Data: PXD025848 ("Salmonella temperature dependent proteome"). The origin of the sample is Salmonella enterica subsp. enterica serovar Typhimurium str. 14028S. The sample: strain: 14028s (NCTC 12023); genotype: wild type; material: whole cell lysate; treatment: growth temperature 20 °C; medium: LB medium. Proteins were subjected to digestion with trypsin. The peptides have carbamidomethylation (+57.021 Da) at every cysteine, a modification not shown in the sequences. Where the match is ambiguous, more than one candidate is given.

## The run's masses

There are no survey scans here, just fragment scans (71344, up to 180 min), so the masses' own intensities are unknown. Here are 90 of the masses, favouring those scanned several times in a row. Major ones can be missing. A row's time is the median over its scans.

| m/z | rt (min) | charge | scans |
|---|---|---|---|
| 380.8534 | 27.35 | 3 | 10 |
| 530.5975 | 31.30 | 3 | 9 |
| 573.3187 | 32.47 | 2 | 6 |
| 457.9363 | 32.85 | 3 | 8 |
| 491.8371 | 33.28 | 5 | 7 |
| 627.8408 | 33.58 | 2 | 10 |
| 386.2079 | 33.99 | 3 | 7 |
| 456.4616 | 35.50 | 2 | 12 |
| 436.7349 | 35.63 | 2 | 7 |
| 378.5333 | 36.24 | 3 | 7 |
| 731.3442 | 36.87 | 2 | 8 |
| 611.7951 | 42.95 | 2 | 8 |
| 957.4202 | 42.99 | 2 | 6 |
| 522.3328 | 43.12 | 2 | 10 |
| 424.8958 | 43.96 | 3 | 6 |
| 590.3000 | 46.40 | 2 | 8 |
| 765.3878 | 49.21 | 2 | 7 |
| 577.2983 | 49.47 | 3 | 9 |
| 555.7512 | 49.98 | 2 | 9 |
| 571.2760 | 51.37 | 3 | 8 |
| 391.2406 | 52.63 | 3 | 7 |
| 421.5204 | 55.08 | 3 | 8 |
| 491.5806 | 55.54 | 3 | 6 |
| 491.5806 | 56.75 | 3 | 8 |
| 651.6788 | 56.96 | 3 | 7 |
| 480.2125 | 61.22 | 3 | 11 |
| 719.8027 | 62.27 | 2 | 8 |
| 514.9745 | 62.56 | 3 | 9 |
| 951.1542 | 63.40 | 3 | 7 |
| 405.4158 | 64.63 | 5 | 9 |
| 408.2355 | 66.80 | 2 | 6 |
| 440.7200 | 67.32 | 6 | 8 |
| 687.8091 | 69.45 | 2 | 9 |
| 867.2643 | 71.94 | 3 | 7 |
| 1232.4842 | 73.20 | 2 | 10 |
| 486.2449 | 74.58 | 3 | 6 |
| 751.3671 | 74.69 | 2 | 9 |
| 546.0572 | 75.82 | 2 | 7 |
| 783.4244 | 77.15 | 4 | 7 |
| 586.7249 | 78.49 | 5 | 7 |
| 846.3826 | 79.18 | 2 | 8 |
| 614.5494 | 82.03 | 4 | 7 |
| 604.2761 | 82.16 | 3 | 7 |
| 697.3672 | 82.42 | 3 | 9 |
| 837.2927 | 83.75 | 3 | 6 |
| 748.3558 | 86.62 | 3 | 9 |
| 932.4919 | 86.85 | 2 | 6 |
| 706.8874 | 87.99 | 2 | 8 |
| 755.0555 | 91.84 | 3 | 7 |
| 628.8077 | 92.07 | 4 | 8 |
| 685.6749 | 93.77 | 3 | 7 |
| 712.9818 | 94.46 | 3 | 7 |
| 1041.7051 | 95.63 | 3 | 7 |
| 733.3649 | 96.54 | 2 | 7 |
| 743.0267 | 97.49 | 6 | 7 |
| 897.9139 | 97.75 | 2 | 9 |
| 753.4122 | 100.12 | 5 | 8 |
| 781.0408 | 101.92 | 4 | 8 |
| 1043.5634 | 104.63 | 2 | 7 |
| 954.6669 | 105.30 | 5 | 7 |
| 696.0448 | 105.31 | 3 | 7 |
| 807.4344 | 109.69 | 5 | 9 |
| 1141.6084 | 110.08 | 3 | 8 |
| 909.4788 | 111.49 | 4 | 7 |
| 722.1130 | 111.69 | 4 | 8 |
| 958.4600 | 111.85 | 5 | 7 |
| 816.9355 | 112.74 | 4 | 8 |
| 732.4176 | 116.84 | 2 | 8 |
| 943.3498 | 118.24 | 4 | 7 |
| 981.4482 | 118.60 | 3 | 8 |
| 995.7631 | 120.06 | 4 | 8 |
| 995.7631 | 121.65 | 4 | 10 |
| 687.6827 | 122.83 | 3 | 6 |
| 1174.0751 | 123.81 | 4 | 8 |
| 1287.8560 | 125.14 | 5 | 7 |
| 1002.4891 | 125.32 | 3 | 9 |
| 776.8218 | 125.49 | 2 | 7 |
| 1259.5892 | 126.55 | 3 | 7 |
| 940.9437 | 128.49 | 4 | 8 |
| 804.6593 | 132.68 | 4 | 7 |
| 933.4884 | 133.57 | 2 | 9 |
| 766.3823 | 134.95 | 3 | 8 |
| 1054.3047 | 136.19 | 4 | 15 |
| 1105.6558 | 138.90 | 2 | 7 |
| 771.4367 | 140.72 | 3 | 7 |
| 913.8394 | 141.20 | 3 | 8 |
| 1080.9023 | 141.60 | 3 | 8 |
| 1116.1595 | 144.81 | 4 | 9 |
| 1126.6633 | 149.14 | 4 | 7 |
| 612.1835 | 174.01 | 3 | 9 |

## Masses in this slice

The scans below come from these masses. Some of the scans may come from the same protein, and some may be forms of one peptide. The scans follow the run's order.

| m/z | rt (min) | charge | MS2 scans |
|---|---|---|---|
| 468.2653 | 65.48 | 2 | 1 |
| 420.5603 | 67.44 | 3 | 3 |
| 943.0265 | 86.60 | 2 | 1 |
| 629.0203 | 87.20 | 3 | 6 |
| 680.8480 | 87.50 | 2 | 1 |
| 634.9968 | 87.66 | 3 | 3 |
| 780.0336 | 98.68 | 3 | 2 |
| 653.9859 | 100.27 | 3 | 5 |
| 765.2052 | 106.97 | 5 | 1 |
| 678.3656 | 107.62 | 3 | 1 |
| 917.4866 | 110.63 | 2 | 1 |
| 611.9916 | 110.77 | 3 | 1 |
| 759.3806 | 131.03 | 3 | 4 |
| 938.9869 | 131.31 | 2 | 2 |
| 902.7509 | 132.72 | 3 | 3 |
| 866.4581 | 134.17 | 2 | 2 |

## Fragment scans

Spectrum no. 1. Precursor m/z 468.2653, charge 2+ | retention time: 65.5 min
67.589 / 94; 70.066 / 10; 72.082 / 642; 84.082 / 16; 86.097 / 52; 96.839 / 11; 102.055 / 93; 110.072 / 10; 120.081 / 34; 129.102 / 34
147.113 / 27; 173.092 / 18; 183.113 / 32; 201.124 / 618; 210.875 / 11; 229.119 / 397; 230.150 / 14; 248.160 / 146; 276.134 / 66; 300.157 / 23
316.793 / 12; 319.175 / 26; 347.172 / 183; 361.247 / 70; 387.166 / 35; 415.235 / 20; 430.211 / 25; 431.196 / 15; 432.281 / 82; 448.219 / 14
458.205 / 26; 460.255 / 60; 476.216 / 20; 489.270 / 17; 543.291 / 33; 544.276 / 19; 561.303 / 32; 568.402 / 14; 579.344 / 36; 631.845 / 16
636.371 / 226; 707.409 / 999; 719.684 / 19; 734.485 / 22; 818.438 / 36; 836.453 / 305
Peak annotations: y1 at 147.113, y2 at 248.160, y3 at 361.247, y4 at 432.281, y5 at 579.344, y6 at 636.371, y7 at 707.409, y8 at 836.453, b2 at 229.119, b3 at 300.157, y1-H2O at 129.102, y2-H2O at 230.150, y8-H2O at 818.438, a2 at 201.124, internal AGF at 276.134, internal AGFA at 347.172, imm(V) at 72.082, imm(K-NH3) at 84.082, imm(L/I) at 86.097, imm(E) at 102.055, imm(F) at 120.081
Match: VEAGFAITK
Confidence in the match: 0.99

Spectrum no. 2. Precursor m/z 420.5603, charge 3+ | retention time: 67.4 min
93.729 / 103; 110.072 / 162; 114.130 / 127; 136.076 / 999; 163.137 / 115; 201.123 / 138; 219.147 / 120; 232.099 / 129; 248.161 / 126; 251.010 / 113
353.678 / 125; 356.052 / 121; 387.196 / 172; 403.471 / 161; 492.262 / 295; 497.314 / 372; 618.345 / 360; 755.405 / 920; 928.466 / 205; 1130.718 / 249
Peak annotations: y2 at 248.161, y6 at 618.345, y7 at 755.405, y9²⁺ at 492.262, y4-NH3²⁺ at 201.123, imm(H) at 110.072, imm(Y) at 136.076
Match: YIDIHAEGITK
Confidence in the match: 0.90

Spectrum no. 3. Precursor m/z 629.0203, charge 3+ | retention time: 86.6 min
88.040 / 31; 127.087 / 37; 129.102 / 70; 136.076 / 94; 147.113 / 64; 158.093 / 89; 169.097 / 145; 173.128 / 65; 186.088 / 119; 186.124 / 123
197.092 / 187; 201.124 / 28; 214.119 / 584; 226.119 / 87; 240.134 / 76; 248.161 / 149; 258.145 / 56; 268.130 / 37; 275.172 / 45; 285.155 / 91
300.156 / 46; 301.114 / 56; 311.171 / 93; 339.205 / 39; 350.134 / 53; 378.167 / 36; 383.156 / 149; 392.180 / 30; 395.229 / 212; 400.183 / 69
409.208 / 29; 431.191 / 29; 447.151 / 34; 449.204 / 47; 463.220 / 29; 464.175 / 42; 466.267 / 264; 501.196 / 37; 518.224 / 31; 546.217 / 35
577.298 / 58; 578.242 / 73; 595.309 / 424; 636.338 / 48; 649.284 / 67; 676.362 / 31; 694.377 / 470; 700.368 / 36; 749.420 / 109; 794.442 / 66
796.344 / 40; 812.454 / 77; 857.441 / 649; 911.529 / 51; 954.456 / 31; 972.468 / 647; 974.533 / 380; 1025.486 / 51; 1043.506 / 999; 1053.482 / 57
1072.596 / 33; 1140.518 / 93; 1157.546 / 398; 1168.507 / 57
Peak annotations: y1 at 147.113, y2 at 275.172, y5 at 636.338, y6 at 749.420, y8 at 974.533, b2 at 201.124, b3 at 258.145, b8 at 812.454, b9 at 911.529, y1-H2O at 129.102, b3-H2O at 240.134, b5-NH3 at 466.267, b7-NH3 at 694.377, b8-H2O at 794.442, a2 at 173.128, internal PQI at 339.205, internal PQIFVD at 700.368, imm(D) at 88.040
Match: TVGKPVETVPQIFVDQK
Confidence in the match: 0.99
Probable second peptide in the scan: VNADYVEAFTK [z=2] - b2 at 214.119, y2 at 248.161, b3 at 285.155, y3 at 395.229, b4 at 400.183, y5 at 595.309, y7 at 857.441, y8 at 972.468, y9 at 1043.506, y10 at 1157.546

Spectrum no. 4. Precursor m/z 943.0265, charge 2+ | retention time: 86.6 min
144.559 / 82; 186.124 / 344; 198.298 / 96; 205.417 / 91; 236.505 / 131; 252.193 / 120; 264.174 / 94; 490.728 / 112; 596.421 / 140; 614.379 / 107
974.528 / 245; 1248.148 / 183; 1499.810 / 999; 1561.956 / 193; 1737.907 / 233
Peak annotations: y8 at 974.528, y13 at 1499.810
Match: TVGKPVETVPQIFVDQK
Confidence in the match: 0.60

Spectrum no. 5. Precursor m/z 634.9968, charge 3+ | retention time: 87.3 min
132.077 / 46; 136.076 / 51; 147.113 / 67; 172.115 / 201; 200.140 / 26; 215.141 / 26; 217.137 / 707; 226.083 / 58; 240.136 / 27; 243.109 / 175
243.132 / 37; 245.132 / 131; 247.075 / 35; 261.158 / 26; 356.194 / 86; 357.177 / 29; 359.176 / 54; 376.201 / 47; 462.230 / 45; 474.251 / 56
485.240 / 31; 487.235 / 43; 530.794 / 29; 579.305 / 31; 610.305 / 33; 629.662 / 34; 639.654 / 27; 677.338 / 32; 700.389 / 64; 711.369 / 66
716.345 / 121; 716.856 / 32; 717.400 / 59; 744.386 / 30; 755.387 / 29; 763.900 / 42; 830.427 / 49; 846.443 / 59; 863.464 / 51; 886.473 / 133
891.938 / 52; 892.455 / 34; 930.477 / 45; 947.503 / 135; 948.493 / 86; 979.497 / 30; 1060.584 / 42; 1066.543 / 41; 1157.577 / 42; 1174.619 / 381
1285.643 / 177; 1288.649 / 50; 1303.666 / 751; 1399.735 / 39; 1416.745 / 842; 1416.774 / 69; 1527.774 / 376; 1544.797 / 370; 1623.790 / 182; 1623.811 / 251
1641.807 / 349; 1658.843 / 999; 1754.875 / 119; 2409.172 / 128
Peak annotations: y1 at 147.113, y2 at 261.158, y5 at 462.230, y7 at 717.400, y8 at 846.443, y9 at 947.503, y9²⁺ at 474.251, y10 at 1060.584, y10²⁺ at 530.794, y11 at 1174.619, y12 at 1303.666, y13 at 1416.745, y14 at 1544.797, y15 at 1658.843, y16²⁺ at 886.473, b2 at 245.132, b3 at 359.176, b4 at 487.235, y9-NH3 at 930.477, y11-NH3 at 1157.577, y11-NH3²⁺ at 579.305, y12-H2O at 1285.643, y13-NH3 at 1399.735, y14-NH3 at 1527.774, y14-H2O²⁺ at 763.900, y15-NH3 at 1641.807, a2 at 217.137, internal LT at 215.141, internal NQ at 243.109, internal LE at 243.132, internal LNQ at 356.194, internal LEN at 357.177, internal NQLE at 485.240
Match: MLNQLENLTERVGGSNK
Confidence in the match: 0.99

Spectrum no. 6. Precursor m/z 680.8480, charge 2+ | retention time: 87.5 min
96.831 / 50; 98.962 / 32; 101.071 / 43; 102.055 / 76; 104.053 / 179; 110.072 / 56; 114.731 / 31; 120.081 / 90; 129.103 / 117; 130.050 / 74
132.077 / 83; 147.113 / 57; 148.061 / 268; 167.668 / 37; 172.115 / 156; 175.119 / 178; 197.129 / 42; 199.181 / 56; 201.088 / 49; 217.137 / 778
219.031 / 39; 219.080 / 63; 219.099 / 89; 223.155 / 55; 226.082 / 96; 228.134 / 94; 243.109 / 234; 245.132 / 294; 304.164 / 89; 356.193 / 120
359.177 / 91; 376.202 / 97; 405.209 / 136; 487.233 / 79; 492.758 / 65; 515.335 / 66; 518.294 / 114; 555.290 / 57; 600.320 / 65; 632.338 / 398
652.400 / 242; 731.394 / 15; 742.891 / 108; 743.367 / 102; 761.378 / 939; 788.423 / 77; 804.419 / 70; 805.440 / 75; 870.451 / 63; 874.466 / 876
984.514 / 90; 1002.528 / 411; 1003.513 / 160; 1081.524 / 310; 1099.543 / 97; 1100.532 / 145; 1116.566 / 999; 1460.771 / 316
Against scan 5, this peptide measures about 542.29 Da lighter. Shared peaks include scan 5's b2, b3 and b4. Moved by the same mass: scan 5's y8 to 304.164 (y2 here), y9 to 405.209 (y3 here), y10 to 518.294 (y4 here), y11 to 632.338 (y5 here), y12 to 761.378 (y6 here).
Peak annotations: y1 at 175.119, y2 at 304.164, y3 at 405.209, y4 at 518.294, y5 at 632.338, y6 at 761.378, y7 at 874.466, y8 at 1002.528, y9 at 1116.566, b2 at 245.132, b3 at 359.177, b4 at 487.233, b5 at 600.320, y6-H2O at 743.367, y8-H2O at 984.514, y8-H2O²⁺ at 492.758, y9-NH3 at 1099.543, a2 at 217.137, internal LN at 228.134, internal NQ at 243.109, internal LNQ at 356.193, imm(Q) at 101.071, imm(E) at 102.055, imm(M) at 104.053
Match: MLNQLENLTER
Confidence in the match: 0.99

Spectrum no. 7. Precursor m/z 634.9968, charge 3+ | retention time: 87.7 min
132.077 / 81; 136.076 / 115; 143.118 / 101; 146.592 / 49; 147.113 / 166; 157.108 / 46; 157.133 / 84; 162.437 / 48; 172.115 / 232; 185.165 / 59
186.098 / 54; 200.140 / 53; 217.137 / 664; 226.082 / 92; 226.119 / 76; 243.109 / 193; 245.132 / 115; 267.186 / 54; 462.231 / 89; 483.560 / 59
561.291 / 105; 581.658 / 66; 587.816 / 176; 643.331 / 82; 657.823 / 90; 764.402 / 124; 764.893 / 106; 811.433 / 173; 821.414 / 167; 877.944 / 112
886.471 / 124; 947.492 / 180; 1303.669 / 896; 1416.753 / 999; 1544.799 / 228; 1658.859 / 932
The same precursor as scan 5 and at about the same time. The peaks in common include scan 5's y1, y5, y9, y12, y13, y14, y15 and y16²⁺.
Peak annotations: y1 at 147.113, y5 at 462.231, y6 at 561.291, y9 at 947.492, y11²⁺ at 587.816, y12 at 1303.669, y13 at 1416.753, y14 at 1544.799, y15 at 1658.859, y16²⁺ at 886.471, b2 at 245.132, y12-H2O²⁺ at 643.331, y14-NH3²⁺ at 764.402, y15-NH3²⁺ at 821.414, y16-NH3²⁺ at 877.944, a2 at 217.137, internal NQ at 243.109
Match: MLNQLENLTERVGGSNK
Confidence in the match: 0.99

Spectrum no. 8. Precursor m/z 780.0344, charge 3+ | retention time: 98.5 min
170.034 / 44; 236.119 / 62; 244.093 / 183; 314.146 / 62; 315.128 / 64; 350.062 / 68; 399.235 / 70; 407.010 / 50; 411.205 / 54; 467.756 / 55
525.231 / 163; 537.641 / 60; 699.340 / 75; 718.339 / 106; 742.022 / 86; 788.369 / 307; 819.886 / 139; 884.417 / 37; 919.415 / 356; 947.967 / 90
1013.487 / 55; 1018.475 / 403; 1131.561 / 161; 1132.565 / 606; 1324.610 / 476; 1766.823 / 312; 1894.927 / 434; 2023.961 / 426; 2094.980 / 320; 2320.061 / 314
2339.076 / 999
Peak annotations: no ion series assigned
Match: unidentified
Seems to contain ions of: GAANILVMPNMEAAR [z=2] - b4 at 314.146, y7 at 788.369, y8 at 919.415, y9 at 1018.475, y10 at 1131.561

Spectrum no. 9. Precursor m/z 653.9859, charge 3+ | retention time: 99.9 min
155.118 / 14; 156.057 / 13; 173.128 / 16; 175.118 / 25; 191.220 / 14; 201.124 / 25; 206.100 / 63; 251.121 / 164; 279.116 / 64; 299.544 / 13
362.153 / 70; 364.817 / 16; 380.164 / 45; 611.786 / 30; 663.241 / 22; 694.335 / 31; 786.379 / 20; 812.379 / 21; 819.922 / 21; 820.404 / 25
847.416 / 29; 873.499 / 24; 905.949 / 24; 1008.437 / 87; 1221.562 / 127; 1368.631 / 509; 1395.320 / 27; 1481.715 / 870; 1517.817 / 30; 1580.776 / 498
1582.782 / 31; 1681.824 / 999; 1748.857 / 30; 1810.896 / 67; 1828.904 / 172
Peak annotations: y1 at 175.118, y5 at 694.335, y8 at 1008.437, y10 at 1221.562, y11 at 1368.631, y12 at 1481.715, y13 at 1580.776, y14 at 1681.824, y15 at 1828.904, b2 at 279.116, b3 at 380.164, y15-H2O at 1810.896, y15-H2O²⁺ at 905.949, b3-H2O at 362.153, a2 at 251.121, internal TV-CO at 173.128, internal TV at 201.124
Match: MFTVIFGRPGCPYCVR
Confidence in the match: 0.99

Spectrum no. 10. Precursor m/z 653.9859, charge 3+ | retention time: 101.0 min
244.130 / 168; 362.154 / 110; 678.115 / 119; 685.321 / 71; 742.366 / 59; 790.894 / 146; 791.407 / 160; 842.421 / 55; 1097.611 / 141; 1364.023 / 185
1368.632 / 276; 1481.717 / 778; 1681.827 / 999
Same precursor as scan 9. The peaks in common include scan 9's y11, y12 and y14.
Peak annotations: y11 at 1368.632, y12 at 1481.717, y13²⁺ at 790.894, y14 at 1681.827, b3-H2O at 362.154
Match: MFTVIFGRPGCPYCVR
Confidence in the match: 0.90

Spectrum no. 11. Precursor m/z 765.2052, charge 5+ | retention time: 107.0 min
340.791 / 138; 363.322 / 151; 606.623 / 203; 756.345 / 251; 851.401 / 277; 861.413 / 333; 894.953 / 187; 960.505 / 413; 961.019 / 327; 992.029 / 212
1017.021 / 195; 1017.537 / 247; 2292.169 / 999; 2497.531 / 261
Peak annotations: y16²⁺ at 894.953, b18²⁺ at 960.505, b21 at 2292.169
Match: AQSLAARFPNHLIIGSDQICVLDGEITGKPLTEEK isolated at M+1
Confidence in the match: 0.60

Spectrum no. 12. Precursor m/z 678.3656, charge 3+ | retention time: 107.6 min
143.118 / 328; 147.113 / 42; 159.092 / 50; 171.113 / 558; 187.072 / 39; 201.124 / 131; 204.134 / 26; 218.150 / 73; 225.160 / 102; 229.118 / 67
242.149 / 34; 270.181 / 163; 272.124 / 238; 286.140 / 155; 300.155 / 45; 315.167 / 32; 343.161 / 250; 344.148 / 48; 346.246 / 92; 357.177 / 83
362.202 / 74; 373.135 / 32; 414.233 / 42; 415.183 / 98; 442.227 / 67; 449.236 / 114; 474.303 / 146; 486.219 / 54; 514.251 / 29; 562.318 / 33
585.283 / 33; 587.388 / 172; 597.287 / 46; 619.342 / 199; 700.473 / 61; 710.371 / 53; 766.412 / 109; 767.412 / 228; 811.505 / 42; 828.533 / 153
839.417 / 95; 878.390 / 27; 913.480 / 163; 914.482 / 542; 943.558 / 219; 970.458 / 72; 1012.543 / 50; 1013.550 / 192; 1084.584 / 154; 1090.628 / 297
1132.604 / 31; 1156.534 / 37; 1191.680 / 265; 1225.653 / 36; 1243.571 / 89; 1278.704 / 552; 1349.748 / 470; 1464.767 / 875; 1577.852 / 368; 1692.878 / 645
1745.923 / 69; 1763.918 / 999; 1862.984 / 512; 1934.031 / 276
Peak annotations: y1 at 147.113, y2 at 218.150, y3 at 346.246, y4 at 474.303, y5 at 587.388, y6 at 700.473, y7 at 828.533, y8 at 943.558, y9 at 1090.628, y10 at 1191.680, y11 at 1278.704, y12 at 1349.748, y13 at 1464.767, y14 at 1577.852, y15 at 1692.878, y16 at 1763.918, y17 at 1862.984, y18 at 1934.031, b2 at 171.113, b3 at 270.181, y2-NH3 at 201.124, y7-NH3 at 811.505, y16-H2O at 1745.923, a2 at 143.118, internal AD at 187.072, internal DI at 229.118, internal QI at 242.149, internal VAD at 286.140, internal ADI at 300.155, internal DID at 344.148, internal DQI at 357.177, internal ADID at 415.183
Match: VAVADIDASTFDQIIQKAK
Confidence in the match: 0.90
Probable second peptide in the scan: GDVAVFFGLSGTGK [z=2] - y2 at 204.134, b3 at 272.124, b4 at 343.161, y4 at 362.202, b5 at 442.227, y5 at 449.236, y6 at 562.318, y7 at 619.342, y8 at 766.412, y9 at 913.480, y10 at 1012.543

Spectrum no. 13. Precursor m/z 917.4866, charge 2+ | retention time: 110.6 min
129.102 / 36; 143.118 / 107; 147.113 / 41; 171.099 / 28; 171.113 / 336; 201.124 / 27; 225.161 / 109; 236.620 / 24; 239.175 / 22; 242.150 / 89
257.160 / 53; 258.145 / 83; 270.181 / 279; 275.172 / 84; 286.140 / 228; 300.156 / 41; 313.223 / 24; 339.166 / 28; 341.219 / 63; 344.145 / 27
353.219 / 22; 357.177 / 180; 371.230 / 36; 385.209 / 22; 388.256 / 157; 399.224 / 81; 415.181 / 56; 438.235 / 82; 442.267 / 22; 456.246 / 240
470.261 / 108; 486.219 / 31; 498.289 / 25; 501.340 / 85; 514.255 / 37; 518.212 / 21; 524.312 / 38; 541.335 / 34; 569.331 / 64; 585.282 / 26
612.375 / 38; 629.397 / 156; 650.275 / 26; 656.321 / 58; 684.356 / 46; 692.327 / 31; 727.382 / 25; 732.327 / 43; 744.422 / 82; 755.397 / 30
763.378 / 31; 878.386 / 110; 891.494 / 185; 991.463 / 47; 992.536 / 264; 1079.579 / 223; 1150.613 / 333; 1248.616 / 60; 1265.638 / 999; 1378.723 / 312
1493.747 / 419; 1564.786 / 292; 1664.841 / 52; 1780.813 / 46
Against scan 12, the neutral mass is about 199.12 Da lighter. Recurring here: that scan's b2, b3 and y1. Shifted by that mass: that scan's y9 to 891.494 (y7 here), y11 to 1079.579 (y9 here), y12 to 1150.613 (y10 here), y13 to 1265.638 (y11 here), y14 to 1378.723 (y12 here).
Peak annotations: y1 at 147.113, y2 at 275.172, y3 at 388.256, y4 at 501.340, y5 at 629.397, y6 at 744.422, y7 at 891.494, y8 at 992.536, y9 at 1079.579, y10 at 1150.613, y11 at 1265.638, y12 at 1378.723, y13 at 1493.747, y14 at 1564.786, b2 at 171.113, b3 at 270.181, b4 at 341.219, b5 at 456.246, b6 at 569.331, b7 at 684.356, b8 at 755.397, y1-H2O at 129.102, y2-H2O at 257.160, y2-NH3 at 258.145, y3-NH3 at 371.230, y5-NH3 at 612.375, y11-NH3 at 1248.616, b5-H2O at 438.235, a2 at 143.118, a4 at 313.223, a6 at 541.335, internal QI at 242.150, internal VAD at 286.140, internal ADI at 300.156, internal DID at 344.145, internal DQI at 357.177, internal VADI at 399.224, internal ADID at 415.181, internal DQII at 470.261
Match: VAVADIDASTFDQIIQK
Confidence in the match: 0.99

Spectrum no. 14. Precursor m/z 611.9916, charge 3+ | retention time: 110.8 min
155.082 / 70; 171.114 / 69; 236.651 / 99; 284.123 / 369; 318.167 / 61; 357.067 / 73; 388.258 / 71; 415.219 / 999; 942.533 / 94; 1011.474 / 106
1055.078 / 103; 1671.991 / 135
Peak annotations: y3 at 388.258, b2 at 171.114
Match: VAVADIDASTFDQIIQK
Confidence in the match: 0.60

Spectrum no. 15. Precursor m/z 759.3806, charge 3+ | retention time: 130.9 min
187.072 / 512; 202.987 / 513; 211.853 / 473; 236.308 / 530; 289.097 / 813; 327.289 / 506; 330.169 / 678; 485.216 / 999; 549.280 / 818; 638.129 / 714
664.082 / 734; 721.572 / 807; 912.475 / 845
Peak annotations: b3 at 289.097, b5 at 485.216, b9 at 912.475, y2-NH3 at 187.072, internal TLD at 330.169
Match: AGCPVSQVLNAEITLDYQLNA
Confidence in the match: 0.60

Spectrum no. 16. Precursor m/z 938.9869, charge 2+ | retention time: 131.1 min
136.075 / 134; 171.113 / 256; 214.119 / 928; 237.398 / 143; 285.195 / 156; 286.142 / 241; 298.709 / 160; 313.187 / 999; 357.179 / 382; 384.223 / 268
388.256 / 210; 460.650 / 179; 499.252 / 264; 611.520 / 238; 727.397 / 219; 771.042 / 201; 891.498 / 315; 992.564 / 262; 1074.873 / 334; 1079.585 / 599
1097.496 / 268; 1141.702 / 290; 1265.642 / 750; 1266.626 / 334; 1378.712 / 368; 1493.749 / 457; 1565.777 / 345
Relative to scan 13, this peptide measures about 43.00 Da heavier. The peaks in common include that scan's y3, y7, y9, y11, y12 and y13. Moved by the same mass: that scan's b2 to 214.119, b3 to 313.187, b4 to 384.223, b5 to 499.252.
Peak annotations: y3 at 388.256, y7 at 891.498, y9 at 1079.585, y11 at 1265.642, y12 at 1378.712, y13 at 1493.749, b2 at 214.119, b3 at 313.187, b4 at 384.223, b5 at 499.252, y6-NH3 at 727.397, a3 at 285.195, internal AV at 171.113, internal VAD at 286.142, internal DQI at 357.179
Match: [Carbamyl]-VAVADIDASTFDQIIQK
Confidence in the match: 0.85

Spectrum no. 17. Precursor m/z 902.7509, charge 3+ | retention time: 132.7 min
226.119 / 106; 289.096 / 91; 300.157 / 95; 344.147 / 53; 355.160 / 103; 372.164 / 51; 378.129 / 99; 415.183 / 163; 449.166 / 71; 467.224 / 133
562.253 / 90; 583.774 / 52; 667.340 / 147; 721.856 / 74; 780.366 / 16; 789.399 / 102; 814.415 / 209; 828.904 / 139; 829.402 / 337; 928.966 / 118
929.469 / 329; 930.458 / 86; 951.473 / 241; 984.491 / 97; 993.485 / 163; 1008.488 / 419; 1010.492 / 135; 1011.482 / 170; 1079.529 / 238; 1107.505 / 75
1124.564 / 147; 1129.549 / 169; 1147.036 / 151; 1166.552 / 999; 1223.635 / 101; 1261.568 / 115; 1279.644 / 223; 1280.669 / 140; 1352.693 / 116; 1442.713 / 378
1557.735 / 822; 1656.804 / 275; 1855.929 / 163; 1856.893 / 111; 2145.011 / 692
Peak annotations: y3 at 467.224, y5 at 667.340, y6 at 814.415, y7 at 951.473, y8 at 1008.488, y9 at 1079.529, y10 at 1166.552, y10²⁺ at 583.774, y11 at 1279.644, y12 at 1442.713, y12²⁺ at 721.856, y13 at 1557.735, y14 at 1656.804, y14²⁺ at 828.904, y16 at 1856.893, y16²⁺ at 928.966, y18 at 2145.011, y21²⁺ at 1261.568, b3 at 300.157, b4 at 415.183, b5 at 562.253, y17-NH3²⁺ at 984.491, internal CQ at 289.096, internal LDD at 344.147, internal HFS at 372.164, internal DDF at 378.129
Match: ALDDFCQSLVDYLSAGHFSIYER
Confidence in the match: 0.90

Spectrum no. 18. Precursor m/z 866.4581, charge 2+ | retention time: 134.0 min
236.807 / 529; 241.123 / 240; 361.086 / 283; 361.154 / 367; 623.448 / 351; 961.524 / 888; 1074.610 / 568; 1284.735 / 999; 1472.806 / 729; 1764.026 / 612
Peak annotations: y8 at 961.524, y9 at 1074.610, y11 at 1284.735, y13 at 1472.806, b3 at 361.154
Match: MQTSPLLTQLMEALR
Confidence in the match: 0.90

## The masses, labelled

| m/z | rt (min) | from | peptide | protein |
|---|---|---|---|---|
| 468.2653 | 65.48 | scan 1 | VEAGFAITK | osmC |
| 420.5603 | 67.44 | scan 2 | YIDIHAEGITK | grxA |
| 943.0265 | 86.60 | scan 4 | TVGKPVETVPQIFVDQK (uncertain) | grxA, if the peptide is right |
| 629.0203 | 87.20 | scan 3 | TVGKPVETVPQIFVDQK | grxA |
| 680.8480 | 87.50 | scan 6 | MLNQLENLTER | rsd |
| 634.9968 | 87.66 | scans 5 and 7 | MLNQLENLTERVGGSNK | rsd |
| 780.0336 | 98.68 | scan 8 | not assigned | - |
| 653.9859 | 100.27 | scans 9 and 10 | MFTVIFGRPGCPYCVR | grxA |
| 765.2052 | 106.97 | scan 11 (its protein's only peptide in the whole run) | AQSLAARFPNHLIIGSDQICVLDGEITGKPLTEEK isolated at M+1 (uncertain) | yceF, if the peptide is right (rests on one peptide) |
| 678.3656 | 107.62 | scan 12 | VAVADIDASTFDQIIQKAK | osmC |
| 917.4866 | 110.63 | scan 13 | VAVADIDASTFDQIIQK | osmC |
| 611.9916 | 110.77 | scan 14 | VAVADIDASTFDQIIQK (uncertain) | osmC, if the peptide is right |
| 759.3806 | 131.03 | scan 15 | AGCPVSQVLNAEITLDYQLNA (uncertain) | osmC, if the peptide is right |
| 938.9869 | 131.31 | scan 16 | [Carbamyl]-VAVADIDASTFDQIIQK | osmC |
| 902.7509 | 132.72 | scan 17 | ALDDFCQSLVDYLSAGHFSIYER | rsd |
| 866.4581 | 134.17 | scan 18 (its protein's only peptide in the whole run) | MQTSPLLTQLMEALR | recR (rests on one peptide) |

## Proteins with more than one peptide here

- Scans 1, 12, 13 and 16: 3 peptides of Peroxiredoxin OsmC (osmC, A0A0F6B1H5). These scans cover residues 89-97 and 104-122 of its 143 residues. Scans 14 and 15 may belong here too.
- Scans 2, 3, 9 and 10: 3 peptides of Glutaredoxin 1 (grxA, P0A1P8). These scans cover residues 1-16, 35-45 and 51-67 of its 87 residues. Scan 4 may belong here too.
- Scans 5, 6, 7 and 17: 3 peptides of Regulator of sigma D (rsd, Q9L9I6). These scans cover residues 1-17 and 53-75 of its 162 residues.